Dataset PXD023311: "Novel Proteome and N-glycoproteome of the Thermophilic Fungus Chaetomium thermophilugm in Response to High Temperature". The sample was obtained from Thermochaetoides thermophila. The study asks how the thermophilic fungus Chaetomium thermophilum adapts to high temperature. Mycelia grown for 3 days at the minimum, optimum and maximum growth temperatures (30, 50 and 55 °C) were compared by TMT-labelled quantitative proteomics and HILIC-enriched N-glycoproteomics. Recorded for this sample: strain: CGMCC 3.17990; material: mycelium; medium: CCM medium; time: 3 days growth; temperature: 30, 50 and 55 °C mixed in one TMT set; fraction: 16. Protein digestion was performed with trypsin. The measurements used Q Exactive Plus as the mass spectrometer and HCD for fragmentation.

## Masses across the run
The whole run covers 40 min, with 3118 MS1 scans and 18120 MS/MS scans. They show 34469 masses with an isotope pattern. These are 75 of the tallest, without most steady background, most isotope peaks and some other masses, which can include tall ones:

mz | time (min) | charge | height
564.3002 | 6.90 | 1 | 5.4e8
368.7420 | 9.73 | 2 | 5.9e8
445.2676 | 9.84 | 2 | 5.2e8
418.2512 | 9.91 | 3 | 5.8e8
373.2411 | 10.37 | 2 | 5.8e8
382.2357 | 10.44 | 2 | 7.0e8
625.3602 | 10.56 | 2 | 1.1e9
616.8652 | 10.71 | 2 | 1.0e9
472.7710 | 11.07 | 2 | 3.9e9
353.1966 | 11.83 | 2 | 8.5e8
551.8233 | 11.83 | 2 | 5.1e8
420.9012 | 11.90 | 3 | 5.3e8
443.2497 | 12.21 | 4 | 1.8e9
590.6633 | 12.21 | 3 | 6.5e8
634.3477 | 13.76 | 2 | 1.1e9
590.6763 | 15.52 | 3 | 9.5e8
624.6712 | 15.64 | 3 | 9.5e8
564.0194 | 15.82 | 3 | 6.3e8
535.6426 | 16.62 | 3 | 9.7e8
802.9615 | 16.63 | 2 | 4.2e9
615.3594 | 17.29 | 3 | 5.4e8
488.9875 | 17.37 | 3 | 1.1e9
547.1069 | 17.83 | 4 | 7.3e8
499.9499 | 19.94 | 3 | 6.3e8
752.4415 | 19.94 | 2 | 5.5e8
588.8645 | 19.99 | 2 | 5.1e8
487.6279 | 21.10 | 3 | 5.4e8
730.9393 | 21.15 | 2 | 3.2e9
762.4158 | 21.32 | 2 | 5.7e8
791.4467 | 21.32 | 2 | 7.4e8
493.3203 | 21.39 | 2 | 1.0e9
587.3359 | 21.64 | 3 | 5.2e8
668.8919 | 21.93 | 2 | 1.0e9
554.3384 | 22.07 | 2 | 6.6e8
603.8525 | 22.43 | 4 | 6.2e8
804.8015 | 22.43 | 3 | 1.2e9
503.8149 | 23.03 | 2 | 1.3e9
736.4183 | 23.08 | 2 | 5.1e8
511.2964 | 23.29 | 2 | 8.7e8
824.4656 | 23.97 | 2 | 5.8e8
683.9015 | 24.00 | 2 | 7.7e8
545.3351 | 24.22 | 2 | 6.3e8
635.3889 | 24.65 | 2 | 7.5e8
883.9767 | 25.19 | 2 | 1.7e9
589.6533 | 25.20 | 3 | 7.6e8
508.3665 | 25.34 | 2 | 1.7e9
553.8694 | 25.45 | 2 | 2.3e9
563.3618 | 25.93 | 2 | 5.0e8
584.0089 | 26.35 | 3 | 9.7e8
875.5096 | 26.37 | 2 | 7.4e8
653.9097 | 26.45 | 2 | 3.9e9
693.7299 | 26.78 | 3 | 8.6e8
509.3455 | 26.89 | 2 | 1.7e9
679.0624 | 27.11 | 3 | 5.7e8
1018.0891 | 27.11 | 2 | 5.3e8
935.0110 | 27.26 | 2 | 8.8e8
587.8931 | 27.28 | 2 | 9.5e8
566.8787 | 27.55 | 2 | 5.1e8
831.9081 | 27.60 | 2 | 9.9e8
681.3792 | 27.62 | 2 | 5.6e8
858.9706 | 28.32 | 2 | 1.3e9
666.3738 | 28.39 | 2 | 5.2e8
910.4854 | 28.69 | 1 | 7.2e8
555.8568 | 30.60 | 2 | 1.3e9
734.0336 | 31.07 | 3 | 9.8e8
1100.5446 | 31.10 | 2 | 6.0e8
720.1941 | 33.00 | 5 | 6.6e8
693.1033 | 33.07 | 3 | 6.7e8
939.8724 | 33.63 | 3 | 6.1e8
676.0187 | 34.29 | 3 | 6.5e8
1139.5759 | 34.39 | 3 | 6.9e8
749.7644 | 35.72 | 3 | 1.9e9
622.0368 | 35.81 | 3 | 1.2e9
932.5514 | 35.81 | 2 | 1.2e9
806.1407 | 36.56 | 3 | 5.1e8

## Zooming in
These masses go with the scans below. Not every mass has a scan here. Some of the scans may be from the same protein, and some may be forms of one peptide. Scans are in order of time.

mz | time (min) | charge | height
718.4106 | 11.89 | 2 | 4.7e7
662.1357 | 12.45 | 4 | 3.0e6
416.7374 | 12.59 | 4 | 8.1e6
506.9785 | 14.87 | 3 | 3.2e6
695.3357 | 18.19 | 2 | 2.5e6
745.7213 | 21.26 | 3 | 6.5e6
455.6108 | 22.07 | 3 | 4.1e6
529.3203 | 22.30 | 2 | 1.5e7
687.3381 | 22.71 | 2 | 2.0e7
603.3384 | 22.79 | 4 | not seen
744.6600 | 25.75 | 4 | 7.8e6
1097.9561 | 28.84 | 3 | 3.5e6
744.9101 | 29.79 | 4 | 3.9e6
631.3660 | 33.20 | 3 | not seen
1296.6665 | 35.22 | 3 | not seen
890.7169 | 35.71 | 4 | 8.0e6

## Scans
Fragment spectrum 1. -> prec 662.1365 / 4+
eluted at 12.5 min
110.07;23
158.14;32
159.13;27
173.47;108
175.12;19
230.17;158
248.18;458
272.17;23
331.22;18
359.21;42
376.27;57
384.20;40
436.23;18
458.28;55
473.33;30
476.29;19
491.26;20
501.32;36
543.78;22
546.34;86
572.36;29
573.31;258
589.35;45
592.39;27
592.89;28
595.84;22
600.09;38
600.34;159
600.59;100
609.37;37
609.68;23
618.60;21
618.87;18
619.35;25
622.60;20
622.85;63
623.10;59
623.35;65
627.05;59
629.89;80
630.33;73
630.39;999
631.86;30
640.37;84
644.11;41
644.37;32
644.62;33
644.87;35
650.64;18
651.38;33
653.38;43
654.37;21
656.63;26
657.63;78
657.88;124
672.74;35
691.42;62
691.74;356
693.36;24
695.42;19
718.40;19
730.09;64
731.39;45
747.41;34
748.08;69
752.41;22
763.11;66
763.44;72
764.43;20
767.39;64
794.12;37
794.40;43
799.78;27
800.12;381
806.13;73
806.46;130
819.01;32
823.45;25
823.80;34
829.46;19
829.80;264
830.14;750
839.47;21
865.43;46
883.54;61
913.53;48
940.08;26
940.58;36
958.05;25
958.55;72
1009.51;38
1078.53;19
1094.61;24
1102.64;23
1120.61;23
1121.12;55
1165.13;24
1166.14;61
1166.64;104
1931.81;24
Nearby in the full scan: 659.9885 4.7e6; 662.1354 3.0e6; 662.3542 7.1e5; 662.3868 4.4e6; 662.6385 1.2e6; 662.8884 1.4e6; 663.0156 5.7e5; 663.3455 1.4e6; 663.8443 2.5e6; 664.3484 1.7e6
Candidate: not identified

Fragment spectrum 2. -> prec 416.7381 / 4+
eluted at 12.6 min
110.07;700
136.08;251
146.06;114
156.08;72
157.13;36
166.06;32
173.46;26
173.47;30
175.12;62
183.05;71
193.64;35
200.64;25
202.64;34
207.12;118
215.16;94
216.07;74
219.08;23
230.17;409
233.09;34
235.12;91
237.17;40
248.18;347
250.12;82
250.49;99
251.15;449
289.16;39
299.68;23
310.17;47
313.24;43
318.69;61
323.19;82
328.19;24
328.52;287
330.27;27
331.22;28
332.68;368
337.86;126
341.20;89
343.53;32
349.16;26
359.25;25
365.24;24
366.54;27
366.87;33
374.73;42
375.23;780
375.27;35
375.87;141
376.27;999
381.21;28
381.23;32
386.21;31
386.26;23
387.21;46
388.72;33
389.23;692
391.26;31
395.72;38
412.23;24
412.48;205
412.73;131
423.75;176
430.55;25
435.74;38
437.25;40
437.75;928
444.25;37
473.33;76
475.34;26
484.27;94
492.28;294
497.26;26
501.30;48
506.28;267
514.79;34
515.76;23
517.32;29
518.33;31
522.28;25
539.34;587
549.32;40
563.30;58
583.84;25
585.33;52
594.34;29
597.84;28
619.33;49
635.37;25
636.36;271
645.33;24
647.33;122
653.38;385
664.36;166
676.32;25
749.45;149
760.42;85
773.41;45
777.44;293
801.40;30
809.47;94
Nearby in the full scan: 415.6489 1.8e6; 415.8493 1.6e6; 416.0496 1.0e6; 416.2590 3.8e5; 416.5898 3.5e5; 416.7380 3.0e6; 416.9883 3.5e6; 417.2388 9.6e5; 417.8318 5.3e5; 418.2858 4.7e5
Candidate: (+229.16)-RDYIPHNYK(+229.16) (very strong, 99%)
Peak assignments:
mz,ion
110.07,H immonium
136.08,Y immonium
193.64,b1 2+
207.12,int. PH-CO
230.17,tag ion
235.12,int. PH
251.15,b2 2+
332.68,b3 2+
337.86,b6 3+
349.16,int. PHN
359.25,y1-NH3
375.87,b7 3+
376.27,y1
387.21,y4-NH3 2+
389.23,b4 2+
395.72,y4 2+
412.48,precursor-NH3 4+
412.73,precursor-NH3 4+ M+1
435.74,y5-NH3 2+
437.75,b5 2+
444.25,y5 2+
484.27,b2-NH3
501.30,b2
506.28,b6 2+
539.34,y2
563.30,b7 2+
635.37,y3-H2O
647.33,b3-NH3
653.38,y3
664.36,b3
749.45,a4
760.42,b4-NH3
773.41,y4-NH3
777.44,b4

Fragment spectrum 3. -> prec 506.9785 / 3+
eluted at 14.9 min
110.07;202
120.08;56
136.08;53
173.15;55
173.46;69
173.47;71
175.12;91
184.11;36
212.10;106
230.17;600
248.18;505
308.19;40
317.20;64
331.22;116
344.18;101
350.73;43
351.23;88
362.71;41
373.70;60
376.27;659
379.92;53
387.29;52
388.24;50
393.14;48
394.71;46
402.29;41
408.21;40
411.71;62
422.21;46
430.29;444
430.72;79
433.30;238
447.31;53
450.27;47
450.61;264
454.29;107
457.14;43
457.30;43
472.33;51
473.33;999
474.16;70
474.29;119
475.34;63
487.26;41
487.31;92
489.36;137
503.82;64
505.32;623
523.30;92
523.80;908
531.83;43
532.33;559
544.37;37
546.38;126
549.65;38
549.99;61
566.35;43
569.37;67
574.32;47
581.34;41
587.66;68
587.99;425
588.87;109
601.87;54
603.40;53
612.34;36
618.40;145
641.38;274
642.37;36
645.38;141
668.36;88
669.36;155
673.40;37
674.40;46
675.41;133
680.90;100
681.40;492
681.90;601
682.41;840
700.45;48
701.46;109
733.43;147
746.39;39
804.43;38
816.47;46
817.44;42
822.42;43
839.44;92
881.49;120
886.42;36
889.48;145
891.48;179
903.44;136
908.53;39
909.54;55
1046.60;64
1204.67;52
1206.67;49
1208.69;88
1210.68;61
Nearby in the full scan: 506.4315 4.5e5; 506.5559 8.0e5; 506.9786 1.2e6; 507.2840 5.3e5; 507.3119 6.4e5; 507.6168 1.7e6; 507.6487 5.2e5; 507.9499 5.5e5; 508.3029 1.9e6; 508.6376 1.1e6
Candidate: (+229.16)-SAWK(+229.16)DPK(+229.16) (weak, 40%)
Peak assignments:
mz,ion
230.17,tag ion
317.20,b1
376.27,y1
388.24,b2
473.33,y2
523.80,b5 2+
566.35,y5 2+
574.32,b3
601.87,y6 2+
1046.60,b5
Probably co-isolated: (+229.16)-TVPNM(+15.99)DIEK(+229.16) (3+, m/z 507.62): b2 430.29, y2 505.32, y3 618.40, b4 641.38, y4 733.43, b6 903.44

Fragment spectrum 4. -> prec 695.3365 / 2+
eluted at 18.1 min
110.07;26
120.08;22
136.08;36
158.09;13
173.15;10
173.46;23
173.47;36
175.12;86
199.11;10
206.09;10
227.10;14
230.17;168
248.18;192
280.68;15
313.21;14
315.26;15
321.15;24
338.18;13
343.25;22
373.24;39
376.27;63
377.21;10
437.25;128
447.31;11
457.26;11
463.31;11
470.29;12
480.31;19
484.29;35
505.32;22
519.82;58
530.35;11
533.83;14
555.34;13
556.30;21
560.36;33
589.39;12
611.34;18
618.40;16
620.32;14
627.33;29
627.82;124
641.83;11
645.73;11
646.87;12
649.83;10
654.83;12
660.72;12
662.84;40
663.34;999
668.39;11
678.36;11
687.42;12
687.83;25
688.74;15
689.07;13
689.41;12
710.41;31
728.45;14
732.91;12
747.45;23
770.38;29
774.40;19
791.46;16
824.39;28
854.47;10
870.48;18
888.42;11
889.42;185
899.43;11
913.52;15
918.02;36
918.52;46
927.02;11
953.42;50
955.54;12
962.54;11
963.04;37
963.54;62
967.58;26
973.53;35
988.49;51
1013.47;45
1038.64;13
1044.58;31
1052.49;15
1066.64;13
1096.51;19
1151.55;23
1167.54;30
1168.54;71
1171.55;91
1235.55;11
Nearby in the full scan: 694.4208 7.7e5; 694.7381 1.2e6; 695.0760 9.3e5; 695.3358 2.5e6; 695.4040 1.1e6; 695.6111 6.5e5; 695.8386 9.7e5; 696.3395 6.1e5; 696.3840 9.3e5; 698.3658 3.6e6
Candidate: (+229.16)-M(+15.99)NEAFDVYR (strong, 90%)
Peak assignments:
mz,ion
120.08,F immonium
136.08,Y immonium
158.09,y1-NH3
175.12,y1
230.17,tag ion
321.15,y2-NH3
338.18,y2
377.21,b1
437.25,y3
556.30,b3-CH4SO
627.33,b4-CH4SO
663.34,precursor-CH4SO 2+
770.38,y6
774.40,b5-CH4SO
889.42,b6-CH4SO
899.43,y7
953.42,b6
988.49,b7-CH4SO
1013.47,y8
1052.49,b7
1151.55,b8-CH4SO

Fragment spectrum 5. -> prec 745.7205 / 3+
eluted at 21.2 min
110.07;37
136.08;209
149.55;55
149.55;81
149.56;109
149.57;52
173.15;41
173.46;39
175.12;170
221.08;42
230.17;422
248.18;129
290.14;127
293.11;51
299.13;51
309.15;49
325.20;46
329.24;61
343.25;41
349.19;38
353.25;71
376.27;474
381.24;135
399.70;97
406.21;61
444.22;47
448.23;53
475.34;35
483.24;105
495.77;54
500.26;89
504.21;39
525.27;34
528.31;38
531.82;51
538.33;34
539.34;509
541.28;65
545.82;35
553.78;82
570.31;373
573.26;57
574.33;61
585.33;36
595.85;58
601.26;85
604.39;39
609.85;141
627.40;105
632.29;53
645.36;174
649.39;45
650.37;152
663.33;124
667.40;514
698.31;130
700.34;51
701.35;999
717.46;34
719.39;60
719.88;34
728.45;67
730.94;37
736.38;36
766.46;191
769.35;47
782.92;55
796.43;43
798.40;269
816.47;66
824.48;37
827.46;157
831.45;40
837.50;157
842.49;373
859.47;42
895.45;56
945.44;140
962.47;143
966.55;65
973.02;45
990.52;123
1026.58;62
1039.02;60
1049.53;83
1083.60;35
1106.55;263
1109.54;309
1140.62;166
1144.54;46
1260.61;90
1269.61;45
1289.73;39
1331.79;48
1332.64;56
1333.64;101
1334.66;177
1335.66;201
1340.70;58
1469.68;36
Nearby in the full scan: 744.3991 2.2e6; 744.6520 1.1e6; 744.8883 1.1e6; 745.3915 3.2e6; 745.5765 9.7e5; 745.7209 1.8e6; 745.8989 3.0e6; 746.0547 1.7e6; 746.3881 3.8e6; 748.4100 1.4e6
Candidate: (+229.16)-PQDMPPPGGYEAVQYK(+229.16) (very strong, 99%)
Peak assignments:
mz,ion
136.08,Y immonium
230.17,tag ion
309.15,int. PPGG
349.19,int. PPPG
376.27,y1
406.21,int. PPPGG
504.21,int. PGGYE
539.34,y2
570.31,b3
601.26,int. PPGGYE
649.39,y3-H2O
650.37,y3-NH3
667.40,y3
701.35,b4
719.39,y11 2+
766.46,y4
798.40,b5
837.50,y5
895.45,b6
966.55,y6
1049.53,b8
1106.55,b9
1269.61,b10
1340.70,y10
1469.68,b12

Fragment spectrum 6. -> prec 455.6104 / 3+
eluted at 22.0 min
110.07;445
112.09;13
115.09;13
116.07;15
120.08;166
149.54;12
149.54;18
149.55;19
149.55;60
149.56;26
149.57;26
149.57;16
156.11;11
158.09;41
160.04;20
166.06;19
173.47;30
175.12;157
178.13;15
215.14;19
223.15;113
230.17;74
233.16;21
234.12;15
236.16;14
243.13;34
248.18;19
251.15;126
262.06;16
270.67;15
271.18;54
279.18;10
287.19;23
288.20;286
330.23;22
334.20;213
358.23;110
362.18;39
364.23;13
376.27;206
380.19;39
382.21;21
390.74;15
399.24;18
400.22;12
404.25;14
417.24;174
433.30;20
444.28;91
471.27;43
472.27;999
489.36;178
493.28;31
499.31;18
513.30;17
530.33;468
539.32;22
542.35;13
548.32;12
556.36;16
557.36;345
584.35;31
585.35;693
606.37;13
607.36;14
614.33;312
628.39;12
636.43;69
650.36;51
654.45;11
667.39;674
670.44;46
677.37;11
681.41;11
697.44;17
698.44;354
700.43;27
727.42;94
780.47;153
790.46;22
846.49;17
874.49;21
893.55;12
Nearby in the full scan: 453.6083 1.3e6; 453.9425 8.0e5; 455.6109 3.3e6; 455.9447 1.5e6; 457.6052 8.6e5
Candidate: (+229.16)-GANILHIELR (very strong, 99%)
Peak assignments:
mz,ion
110.07,H immonium
112.09,R-NH3 immonium
158.09,y1-NH3
175.12,y1
215.14,int. IE-CO
223.15,int. LH-CO
230.17,tag ion
243.13,int. IE
251.15,int. LH
271.18,y2-NH3
287.19,b1
288.20,y2
330.23,a2
334.20,y5 2+
358.23,b2
362.18,int. HIE-H2O
364.23,int. ILH
380.19,int. HIE
390.74,y6 2+
399.24,y3-H2O
400.22,y3-NH3
417.24,y3
444.28,a3
472.27,b3
493.28,int. LHIE
513.30,y4-NH3
530.33,y4
539.32,b8 2+
557.36,a4
585.35,b4
650.36,y5-NH3
667.39,y5
670.44,a5
681.41,b5-NH3
698.44,b5
780.47,y6
893.55,y7

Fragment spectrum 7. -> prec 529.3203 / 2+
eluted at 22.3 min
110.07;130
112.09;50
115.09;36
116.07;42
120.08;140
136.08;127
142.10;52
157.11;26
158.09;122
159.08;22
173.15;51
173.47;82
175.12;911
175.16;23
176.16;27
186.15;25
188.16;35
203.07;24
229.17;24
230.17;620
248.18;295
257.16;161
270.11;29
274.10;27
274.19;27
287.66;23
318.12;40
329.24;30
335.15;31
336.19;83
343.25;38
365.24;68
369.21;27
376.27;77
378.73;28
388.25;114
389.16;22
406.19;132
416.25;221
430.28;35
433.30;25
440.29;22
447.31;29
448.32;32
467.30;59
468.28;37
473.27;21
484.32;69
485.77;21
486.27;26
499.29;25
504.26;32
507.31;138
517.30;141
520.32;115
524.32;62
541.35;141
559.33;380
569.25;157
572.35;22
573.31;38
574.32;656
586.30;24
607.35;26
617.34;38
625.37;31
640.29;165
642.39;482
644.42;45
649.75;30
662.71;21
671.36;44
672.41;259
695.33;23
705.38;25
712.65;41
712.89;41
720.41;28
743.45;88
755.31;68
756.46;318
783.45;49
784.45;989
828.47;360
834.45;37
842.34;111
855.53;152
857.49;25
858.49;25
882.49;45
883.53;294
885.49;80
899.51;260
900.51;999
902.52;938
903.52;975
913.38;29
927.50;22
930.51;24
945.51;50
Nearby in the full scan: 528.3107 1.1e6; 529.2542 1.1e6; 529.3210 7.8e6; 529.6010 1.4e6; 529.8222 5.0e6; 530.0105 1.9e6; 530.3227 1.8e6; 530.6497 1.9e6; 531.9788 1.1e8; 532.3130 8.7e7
Candidate: (+229.16)-WTGPLVR (very strong, 99%)
Peak assignments:
mz,ion
112.09,R-NH3 immonium
157.11,y1-H2O
158.09,y1-NH3
175.12,y1
230.17,tag ion
257.16,y2-NH3
274.19,y2
369.21,int. TGPL
388.25,a1
416.25,b1
467.30,y4-NH3
484.32,y4
499.29,b2-H2O
517.30,b2
520.32,precursor-H2O 2+
524.32,y5-NH3
541.35,y5
574.32,b3
625.37,y6-NH3
642.39,y6
671.36,b4
756.46,a5
784.45,b5
855.53,a6
883.53,b6

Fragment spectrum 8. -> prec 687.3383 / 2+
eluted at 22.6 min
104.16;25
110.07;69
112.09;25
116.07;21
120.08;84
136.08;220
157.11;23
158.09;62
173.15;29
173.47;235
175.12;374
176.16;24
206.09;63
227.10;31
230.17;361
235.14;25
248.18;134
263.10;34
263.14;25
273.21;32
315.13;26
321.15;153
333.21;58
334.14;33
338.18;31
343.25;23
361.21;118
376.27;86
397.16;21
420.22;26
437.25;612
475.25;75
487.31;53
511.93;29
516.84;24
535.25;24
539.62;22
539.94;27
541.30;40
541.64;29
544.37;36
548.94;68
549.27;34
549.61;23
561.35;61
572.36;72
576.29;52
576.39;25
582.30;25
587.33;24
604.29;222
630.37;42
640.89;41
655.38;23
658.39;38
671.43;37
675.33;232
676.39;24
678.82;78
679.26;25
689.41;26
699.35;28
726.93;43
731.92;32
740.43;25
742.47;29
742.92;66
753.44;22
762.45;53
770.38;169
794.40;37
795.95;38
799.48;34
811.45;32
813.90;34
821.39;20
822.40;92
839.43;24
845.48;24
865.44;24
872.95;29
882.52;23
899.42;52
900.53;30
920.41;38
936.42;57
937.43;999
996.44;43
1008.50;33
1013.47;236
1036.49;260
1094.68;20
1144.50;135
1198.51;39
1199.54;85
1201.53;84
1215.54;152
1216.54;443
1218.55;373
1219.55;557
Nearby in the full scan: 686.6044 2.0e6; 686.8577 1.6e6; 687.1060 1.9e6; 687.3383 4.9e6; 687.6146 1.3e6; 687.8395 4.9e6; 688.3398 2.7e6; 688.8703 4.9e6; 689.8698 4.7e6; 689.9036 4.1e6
Against scan 4, the neutral mass is about 16.00 Da lighter. Recurring here: scan 4's y1, y2, y3, y6, y7 and y8. Shifted by that mass: scan 4's b1 to 361.21, b6 to 937.43, b7 to 1036.49.
Candidate: (+229.16)-MNEAFDVYR (very strong, 99%)
Peak assignments:
mz,ion
112.09,R-NH3 immonium
120.08,F immonium
136.08,Y immonium
157.11,y1-H2O
158.09,y1-NH3
175.12,y1
230.17,tag ion
235.14,int. VY-CO
263.10,int. FD
263.14,int. VY
315.13,int. NEA
321.15,y2-NH3
333.21,a1
334.14,int. AFD
338.18,y2
361.21,b1
420.22,y3-NH3
437.25,y3
475.25,b2
535.25,y4-NH3
576.29,a3
604.29,b3
675.33,b4
678.82,precursor-NH3 2+
699.35,y5
770.38,y6
794.40,a5
822.40,b5
899.42,y7
920.41,b6-NH3
937.43,b6
996.44,y8-NH3
1008.50,a7
1013.47,y8
1036.49,b7

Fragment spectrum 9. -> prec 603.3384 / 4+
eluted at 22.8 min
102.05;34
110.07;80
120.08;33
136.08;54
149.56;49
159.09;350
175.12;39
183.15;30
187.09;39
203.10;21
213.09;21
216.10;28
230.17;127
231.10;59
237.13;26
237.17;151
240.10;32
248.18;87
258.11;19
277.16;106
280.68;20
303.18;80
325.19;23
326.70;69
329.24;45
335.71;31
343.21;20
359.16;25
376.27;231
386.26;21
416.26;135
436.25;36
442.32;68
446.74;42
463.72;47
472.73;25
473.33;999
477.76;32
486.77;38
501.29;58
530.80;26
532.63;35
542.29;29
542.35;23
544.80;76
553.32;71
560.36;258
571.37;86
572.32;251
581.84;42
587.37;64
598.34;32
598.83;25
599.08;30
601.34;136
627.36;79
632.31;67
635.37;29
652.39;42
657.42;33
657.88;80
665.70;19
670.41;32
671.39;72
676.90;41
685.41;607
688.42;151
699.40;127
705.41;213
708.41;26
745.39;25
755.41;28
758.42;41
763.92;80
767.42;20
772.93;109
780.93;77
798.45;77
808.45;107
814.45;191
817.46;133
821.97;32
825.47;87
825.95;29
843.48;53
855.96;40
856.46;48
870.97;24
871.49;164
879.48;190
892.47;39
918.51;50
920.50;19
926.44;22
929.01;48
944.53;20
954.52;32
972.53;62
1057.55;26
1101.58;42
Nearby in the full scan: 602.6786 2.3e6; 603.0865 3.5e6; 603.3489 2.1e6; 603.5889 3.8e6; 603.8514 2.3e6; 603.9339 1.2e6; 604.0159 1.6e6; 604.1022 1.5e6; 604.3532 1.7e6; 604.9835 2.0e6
Candidate: (+229.16)-VLEQDWGVK(+229.16)EDVHIAGR picked at isotope +1 (very strong, 99%)
Peak assignments:
mz,ion
102.05,E immonium
110.07,H immonium
159.09,W immonium
175.12,y1
230.17,tag ion
277.16,y5 2+
303.18,y3
326.70,y6 2+
329.24,b1
416.26,y4
442.32,b2
532.63,y12 3+
553.32,y5
571.37,b3
598.83,precursor-NH3 4+
599.08,precursor-NH3 4+ M+1
627.36,y9 2+
652.39,y6
676.90,y10 2+
705.41,y11 2+
767.42,y7
798.45,y12 2+
814.45,b5
821.97,b10 2+
855.96,y13 2+
856.46,y13 2+ M+1
870.97,b11-NH3 2+
879.48,b11 2+
920.50,b12-NH3 2+
929.01,b12 2+
1057.55,b7

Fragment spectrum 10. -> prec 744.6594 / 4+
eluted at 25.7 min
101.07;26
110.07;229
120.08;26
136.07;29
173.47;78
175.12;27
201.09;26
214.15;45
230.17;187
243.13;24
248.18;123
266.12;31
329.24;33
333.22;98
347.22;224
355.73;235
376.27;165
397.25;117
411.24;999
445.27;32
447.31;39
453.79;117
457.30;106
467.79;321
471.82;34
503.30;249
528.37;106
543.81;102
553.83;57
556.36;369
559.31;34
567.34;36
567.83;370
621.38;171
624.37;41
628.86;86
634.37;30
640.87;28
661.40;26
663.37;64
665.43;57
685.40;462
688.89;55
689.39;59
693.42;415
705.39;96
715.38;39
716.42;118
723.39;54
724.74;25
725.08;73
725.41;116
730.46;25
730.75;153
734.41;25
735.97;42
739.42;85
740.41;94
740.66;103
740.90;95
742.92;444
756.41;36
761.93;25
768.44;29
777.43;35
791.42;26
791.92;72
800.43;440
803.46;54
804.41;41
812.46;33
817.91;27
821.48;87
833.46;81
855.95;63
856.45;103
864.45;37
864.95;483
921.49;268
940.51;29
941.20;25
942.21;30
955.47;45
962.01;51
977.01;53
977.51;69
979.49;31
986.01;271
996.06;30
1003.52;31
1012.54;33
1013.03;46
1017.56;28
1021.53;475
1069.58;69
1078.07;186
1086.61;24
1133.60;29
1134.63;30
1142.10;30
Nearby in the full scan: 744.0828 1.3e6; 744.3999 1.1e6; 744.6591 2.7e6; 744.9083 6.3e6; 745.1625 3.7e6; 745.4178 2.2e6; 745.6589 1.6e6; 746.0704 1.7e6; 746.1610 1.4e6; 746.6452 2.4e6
Candidate: (+229.16)-LNVHQIAELEN(+0.98)DIGLPRPDSSAK(+229.16) (very strong, 99%)
Peak assignments:
mz,ion
101.07,Q immonium
110.07,H immonium
201.09,int. AE
230.17,tag ion
243.13,int. EL
266.12,int. HQ
347.22,b4 2+
376.27,y1
411.24,b5 2+
447.31,y2
457.30,b2
467.79,b6 2+
503.30,b7 2+
528.37,a3
543.81,y8 2+
556.36,b3
559.31,b8-NH3 2+
567.83,b8 2+
621.38,y4
624.37,b9 2+
628.86,y10 2+
665.43,a4
685.40,y11 2+
688.89,b10 2+
689.39,b10 2+ M+1
693.42,b4
734.41,y12-NH3 2+
740.41,precursor-NH3 4+
740.66,precursor-NH3 4+ M+1
740.90,precursor-NH3 4+ M+2
742.92,y12 2+
791.42,y13-H2O 2+
791.92,y13-NH3 2+
800.43,y13 2+
821.48,b5
833.46,y6
855.95,y14-H2O 2+
856.45,y14-H2O 2+ M+1
864.95,y14 2+
921.49,y15 2+
977.01,y16-H2O 2+
977.51,y16-NH3 2+
986.01,y16 2+
1012.54,y17-H2O 2+
1013.03,y17-NH3 2+
1021.53,y17 2+
1069.58,y8-NH3
1078.07,y18 2+
1086.61,y8
1133.60,y19-NH3 2+
1142.10,y19 2+

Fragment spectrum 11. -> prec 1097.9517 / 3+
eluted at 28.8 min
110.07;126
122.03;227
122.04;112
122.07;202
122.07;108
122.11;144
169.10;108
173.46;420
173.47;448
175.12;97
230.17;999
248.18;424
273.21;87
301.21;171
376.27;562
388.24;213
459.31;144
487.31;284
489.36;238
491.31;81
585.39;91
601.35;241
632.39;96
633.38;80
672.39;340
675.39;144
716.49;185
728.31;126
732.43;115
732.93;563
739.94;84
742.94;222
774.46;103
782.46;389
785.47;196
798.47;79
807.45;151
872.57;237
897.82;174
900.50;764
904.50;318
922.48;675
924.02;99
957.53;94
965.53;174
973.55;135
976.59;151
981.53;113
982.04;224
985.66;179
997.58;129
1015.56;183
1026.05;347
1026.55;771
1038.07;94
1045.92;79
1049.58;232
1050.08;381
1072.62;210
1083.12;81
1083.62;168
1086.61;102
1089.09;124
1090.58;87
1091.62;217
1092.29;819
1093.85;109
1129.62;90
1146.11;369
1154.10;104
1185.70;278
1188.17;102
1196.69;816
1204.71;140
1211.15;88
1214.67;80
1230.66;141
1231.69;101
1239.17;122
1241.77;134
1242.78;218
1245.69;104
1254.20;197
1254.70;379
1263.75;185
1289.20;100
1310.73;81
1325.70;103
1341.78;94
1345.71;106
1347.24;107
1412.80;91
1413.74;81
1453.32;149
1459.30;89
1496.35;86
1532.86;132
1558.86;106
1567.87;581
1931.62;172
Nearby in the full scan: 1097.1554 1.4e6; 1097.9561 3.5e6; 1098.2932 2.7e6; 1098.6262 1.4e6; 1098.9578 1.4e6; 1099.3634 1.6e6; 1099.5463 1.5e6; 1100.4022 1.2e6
Candidate: no reliable match

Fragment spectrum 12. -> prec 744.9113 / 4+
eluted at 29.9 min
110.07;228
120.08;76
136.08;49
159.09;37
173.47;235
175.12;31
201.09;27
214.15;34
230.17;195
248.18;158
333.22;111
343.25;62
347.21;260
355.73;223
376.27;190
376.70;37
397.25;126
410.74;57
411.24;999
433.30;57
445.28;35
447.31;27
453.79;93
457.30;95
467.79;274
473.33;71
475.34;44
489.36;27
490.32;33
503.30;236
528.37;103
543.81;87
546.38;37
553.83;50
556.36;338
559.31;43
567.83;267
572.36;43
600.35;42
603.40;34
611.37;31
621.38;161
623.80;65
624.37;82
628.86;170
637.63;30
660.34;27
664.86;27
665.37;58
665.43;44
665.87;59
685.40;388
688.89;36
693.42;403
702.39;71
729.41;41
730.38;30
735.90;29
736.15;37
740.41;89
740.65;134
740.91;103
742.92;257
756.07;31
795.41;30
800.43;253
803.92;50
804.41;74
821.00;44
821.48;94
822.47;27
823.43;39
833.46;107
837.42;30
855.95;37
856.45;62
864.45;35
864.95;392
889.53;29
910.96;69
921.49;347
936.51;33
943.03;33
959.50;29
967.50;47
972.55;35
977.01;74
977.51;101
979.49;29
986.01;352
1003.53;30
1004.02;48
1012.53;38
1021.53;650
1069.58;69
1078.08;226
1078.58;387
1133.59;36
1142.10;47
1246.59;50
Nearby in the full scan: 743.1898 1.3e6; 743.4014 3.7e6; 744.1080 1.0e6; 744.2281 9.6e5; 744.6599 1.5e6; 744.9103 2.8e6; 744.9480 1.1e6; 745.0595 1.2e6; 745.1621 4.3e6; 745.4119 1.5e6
Candidate: (+229.16)-LNVHQIAELEN(+0.98)DIGLPRPDSSAK(+229.16) picked at isotope +1 (strong, 90%)
Peak assignments:
mz,ion
110.07,H immonium
201.09,int. AE
230.17,tag ion
343.25,b1
347.21,b4 2+
376.27,y1
411.24,b5 2+
447.31,y2
457.30,b2
467.79,b6 2+
503.30,b7 2+
528.37,a3
543.81,y8 2+
556.36,b3
559.31,b8-NH3 2+
567.83,b8 2+
600.35,y9 2+
621.38,y4
624.37,b9 2+
628.86,y10 2+
665.43,a4
685.40,y11 2+
688.89,b10 2+
693.42,b4
740.41,precursor-NH3 4+
740.65,precursor-NH3 4+ M+1
740.91,precursor-NH3 4+ M+2
742.92,y12 2+
800.43,y13 2+
803.92,b12 2+
804.41,b12 2+ M+1
821.48,b5
833.46,y6
855.95,y14-H2O 2+
856.45,y14-NH3 2+
864.95,y14 2+
921.49,y15 2+
936.51,b15-H2O 2+
977.01,y16-H2O 2+
977.51,y16-H2O 2+ M+1
986.01,y16 2+
1012.53,y17-H2O 2+
1021.53,y17 2+
1069.58,y8-NH3
1078.08,y18 2+
1078.58,y18 2+ M+1
1133.59,y19-NH3 2+
1142.10,y19 2+

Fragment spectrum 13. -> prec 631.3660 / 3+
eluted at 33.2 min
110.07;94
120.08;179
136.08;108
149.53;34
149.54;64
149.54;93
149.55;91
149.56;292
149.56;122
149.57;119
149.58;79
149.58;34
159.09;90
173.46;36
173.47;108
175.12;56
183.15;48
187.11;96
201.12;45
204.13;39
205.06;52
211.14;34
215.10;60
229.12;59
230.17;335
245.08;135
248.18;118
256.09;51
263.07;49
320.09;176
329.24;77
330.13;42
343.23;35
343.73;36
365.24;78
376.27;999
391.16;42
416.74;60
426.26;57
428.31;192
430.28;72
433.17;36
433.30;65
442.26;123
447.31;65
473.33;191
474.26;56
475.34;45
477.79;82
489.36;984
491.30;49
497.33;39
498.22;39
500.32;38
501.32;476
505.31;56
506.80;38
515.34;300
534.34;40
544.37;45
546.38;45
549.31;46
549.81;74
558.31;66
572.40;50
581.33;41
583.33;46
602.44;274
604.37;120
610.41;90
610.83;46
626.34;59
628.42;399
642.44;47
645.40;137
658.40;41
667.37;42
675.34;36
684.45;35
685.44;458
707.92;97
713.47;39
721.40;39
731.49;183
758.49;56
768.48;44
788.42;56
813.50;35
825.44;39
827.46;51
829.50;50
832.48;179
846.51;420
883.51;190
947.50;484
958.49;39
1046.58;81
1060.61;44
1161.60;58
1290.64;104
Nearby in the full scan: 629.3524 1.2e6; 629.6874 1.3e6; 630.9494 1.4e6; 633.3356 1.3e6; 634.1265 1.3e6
Candidate: (+229.16)-VVSIGM(+15.99)DVDELLK(+229.16) (very strong, 99%)
Peak assignments:
mz,ion
187.11,int. VS
201.12,int. SI
205.06,int. GM(+15.99)
215.10,int. DV
230.17,tag ion
245.08,int. DE
263.07,int. M(+15.99)D
320.09,int. GM(+15.99)D
329.24,b1
330.13,int. DVD
376.27,y1
428.31,b2
433.17,int. IGM(+15.99)D
489.36,y2
497.33,b3-H2O
515.34,b3
602.44,y3
610.41,b4-H2O
628.42,b4
685.44,b5
713.47,y4-H2O
731.49,y4
768.48,b6-CH4SO
832.48,b6
846.51,y5
883.51,b7-CH4SO
947.50,b7
1046.58,b8
1060.61,y7
1161.60,b9
1290.64,b10

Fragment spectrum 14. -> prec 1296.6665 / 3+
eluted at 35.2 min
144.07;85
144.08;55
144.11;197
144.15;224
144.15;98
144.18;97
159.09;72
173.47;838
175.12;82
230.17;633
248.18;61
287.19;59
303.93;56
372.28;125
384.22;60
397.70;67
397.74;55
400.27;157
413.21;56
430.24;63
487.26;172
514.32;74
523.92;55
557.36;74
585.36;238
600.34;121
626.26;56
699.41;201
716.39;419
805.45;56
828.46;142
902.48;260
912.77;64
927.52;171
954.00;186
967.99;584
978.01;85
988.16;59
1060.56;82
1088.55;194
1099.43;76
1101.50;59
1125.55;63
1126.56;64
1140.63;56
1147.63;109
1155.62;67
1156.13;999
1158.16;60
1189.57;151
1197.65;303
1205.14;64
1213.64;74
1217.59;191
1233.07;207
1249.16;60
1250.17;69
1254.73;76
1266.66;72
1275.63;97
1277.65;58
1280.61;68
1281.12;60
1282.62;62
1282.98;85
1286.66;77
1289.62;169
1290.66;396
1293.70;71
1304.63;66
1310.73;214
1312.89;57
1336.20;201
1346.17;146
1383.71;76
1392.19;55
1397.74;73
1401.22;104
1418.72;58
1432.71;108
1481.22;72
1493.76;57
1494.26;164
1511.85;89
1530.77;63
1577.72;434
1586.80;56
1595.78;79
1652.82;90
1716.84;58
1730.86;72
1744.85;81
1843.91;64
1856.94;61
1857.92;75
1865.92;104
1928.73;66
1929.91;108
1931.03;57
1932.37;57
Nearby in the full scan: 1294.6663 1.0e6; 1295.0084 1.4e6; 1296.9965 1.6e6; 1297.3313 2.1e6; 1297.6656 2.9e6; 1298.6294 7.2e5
Candidate: (+229.16)-GLGGAMWWESSADK(+229.16)PGC(+57.02)ESIIGNVVEVLGGPTR (very strong, 99%)
Peak assignments:
mz,ion
159.09,W immonium
175.12,y1
230.17,tag ion
287.19,b1
372.28,a2
400.27,b2
413.21,y4-NH3
430.24,y4
487.26,y5
514.32,b4
557.36,a5
585.36,b5
600.34,y6
699.41,y7
716.39,b6
828.46,y8
902.48,b7
927.52,y9
967.99,b14 2+
1060.56,a8
1088.55,b8
1140.63,y11
1147.63,y20-NH3 2+
1156.13,y20 2+
1189.57,b18 2+
1197.65,y12
1205.14,y21-NH3 2+
1213.64,y21 2+
1217.59,b9
1233.07,b19 2+
1249.16,y22 2+
1280.61,b20-H2O 2+
1281.12,b20-NH3 2+
1289.62,b20 2+
1290.66,precursor-H2O 3+
1293.70,y13-NH3
1304.63,b10
1310.73,y13
1336.20,y24 2+
1346.17,b21 2+
1392.19,y25-NH3 2+
1481.22,b24 2+
1493.76,y26 2+
1494.26,y26 2+ M+1
1530.77,b25 2+
1577.72,b13
1586.80,y27 2+
1744.85,y31 2+
1856.94,y18

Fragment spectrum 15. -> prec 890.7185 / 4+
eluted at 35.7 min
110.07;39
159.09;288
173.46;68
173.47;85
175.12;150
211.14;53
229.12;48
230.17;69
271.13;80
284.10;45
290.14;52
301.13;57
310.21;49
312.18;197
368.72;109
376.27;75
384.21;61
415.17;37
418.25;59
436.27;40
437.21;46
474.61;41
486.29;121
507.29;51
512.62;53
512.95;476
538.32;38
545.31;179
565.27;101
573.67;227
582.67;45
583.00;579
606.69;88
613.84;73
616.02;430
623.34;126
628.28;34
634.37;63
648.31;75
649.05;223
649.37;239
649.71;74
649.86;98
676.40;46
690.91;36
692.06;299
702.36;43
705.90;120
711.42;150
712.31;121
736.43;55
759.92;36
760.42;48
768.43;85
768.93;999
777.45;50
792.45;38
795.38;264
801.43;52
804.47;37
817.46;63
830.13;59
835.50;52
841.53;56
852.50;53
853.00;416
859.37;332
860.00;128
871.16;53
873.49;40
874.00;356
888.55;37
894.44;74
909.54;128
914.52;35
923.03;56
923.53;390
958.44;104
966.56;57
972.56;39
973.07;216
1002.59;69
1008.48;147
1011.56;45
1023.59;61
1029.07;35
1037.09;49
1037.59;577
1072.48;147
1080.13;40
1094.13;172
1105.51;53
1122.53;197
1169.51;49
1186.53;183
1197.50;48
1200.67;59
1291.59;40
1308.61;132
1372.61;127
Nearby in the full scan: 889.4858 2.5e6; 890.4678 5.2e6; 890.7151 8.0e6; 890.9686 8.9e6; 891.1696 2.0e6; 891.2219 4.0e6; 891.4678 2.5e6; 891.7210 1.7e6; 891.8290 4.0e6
Candidate: (+229.16)-NAAHLVNK(+229.16)DDPLVVEIWNNVFM(+15.99)QFDR picked at isotope +1 (very strong, 99%)
Peak assignments:
mz,ion
110.07,H immonium
159.09,W immonium
175.12,y1
211.14,int. PL
229.12,int. VE
230.17,tag ion
290.14,y2
301.13,int. WN
310.21,int. PLV
312.18,b4 2+
368.72,b5 2+
415.17,int. WNN
418.25,b6 2+
436.27,b8 3+
437.21,y3
474.61,b9 3+
486.29,b3
512.95,b10 3+
538.32,int. PLVVE
545.31,b11 3+
565.27,y4
583.00,b12 3+
616.02,b13 3+
623.34,b4
648.31,y5-CH4SO
649.05,b14 3+
692.06,b15 3+
702.36,int. NK(+229.16)DD
711.42,b9 2+
712.31,y5
736.43,b5
759.92,b10-H2O 2+
760.42,b10-NH3 2+
768.93,b10 2+
795.38,y6-CH4SO
817.46,b11 2+
835.50,b6
859.37,y6
874.00,b12 2+
894.44,y7-CH4SO
914.52,b13-H2O 2+
923.53,b13 2+
958.44,y7
973.07,b14 2+
1008.48,y8-CH4SO
1029.07,b15-NH3 2+
1037.59,b15 2+
1072.48,y8
1094.13,b16 2+
1122.53,y9-CH4SO
1169.51,y9-NH3
1186.53,y9
1308.61,y10-CH4SO
1372.61,y10

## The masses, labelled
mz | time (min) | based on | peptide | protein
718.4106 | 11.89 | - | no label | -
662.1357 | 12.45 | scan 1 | no label | -
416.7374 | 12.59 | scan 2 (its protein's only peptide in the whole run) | (+229.16)-RDYIPHNYK(+229.16) | Ubiquitin-conjugating enzyme E2 2 (G0SH59) (rests on one peptide)
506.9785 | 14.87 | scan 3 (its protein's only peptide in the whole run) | (+229.16)-SAWK(+229.16)DPK(+229.16) (only a guess) | Tetratricopeptide repeat protein 1 (G0S4P3), if the peptide is right (rests on one peptide)
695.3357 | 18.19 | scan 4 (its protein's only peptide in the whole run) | (+229.16)-M(+15.99)NEAFDVYR | F-actin-capping protein subunit beta (G0SDY5) (rests on one peptide)
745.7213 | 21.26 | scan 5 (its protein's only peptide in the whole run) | (+229.16)-PQDMPPPGGYEAVQYK(+229.16) | NADH dehydrogenase [ubiquinone] 1 alpha subcomplex subunit 13 (G0SB83) (rests on one peptide)
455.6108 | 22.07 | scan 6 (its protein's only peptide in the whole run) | (+229.16)-GANILHIELR | Flavoprotein domain-containing protein (G0SE52) (rests on one peptide)
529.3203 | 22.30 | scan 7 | (+229.16)-WTGPLVR | ALA1
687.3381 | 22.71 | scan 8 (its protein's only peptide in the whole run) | (+229.16)-MNEAFDVYR | F-actin-capping protein subunit beta (G0SDY5) (rests on one peptide)
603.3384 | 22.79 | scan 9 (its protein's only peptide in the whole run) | (+229.16)-VLEQDWGVK(+229.16)EDVHIAGR picked at isotope +1 | Flavoprotein domain-containing protein (G0SE52) (rests on one peptide)
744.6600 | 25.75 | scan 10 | (+229.16)-LNVHQIAELEN(+0.98)DIGLPRPDSSAK(+229.16) | ALA1
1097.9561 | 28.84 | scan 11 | no label | -
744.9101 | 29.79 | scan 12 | (+229.16)-LNVHQIAELEN(+0.98)DIGLPRPDSSAK(+229.16) picked at isotope +1 | ALA1
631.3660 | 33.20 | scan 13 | (+229.16)-VVSIGM(+15.99)DVDELLK(+229.16) | ALA1
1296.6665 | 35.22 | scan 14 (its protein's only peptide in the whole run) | (+229.16)-GLGGAMWWESSADK(+229.16)PGC(+57.02)ESIIGNVVEVLGGPTR | chitinase (G0S2X6) (rests on one peptide)
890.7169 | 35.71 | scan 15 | (+229.16)-NAAHLVNK(+229.16)DDPLVVEIWNNVFM(+15.99)QFDR picked at isotope +1 | ALA1

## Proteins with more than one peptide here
- Scans 6 and 9: 2 peptides of Flavoprotein domain-containing protein (CTHT_0062460, G0SE52, Chaetomium thermophilum). These scans cover residues 84-93 and 125-141 of its 207 residues.
- Scans 7, 10, 12, 13 and 15: 4 peptides of Alanine--tRNA ligase (ALA1, G0SF58, Chaetomium thermophilum). These scans cover residues 152-158, 346-371, 615-637 and 837-849 of its 1105 residues.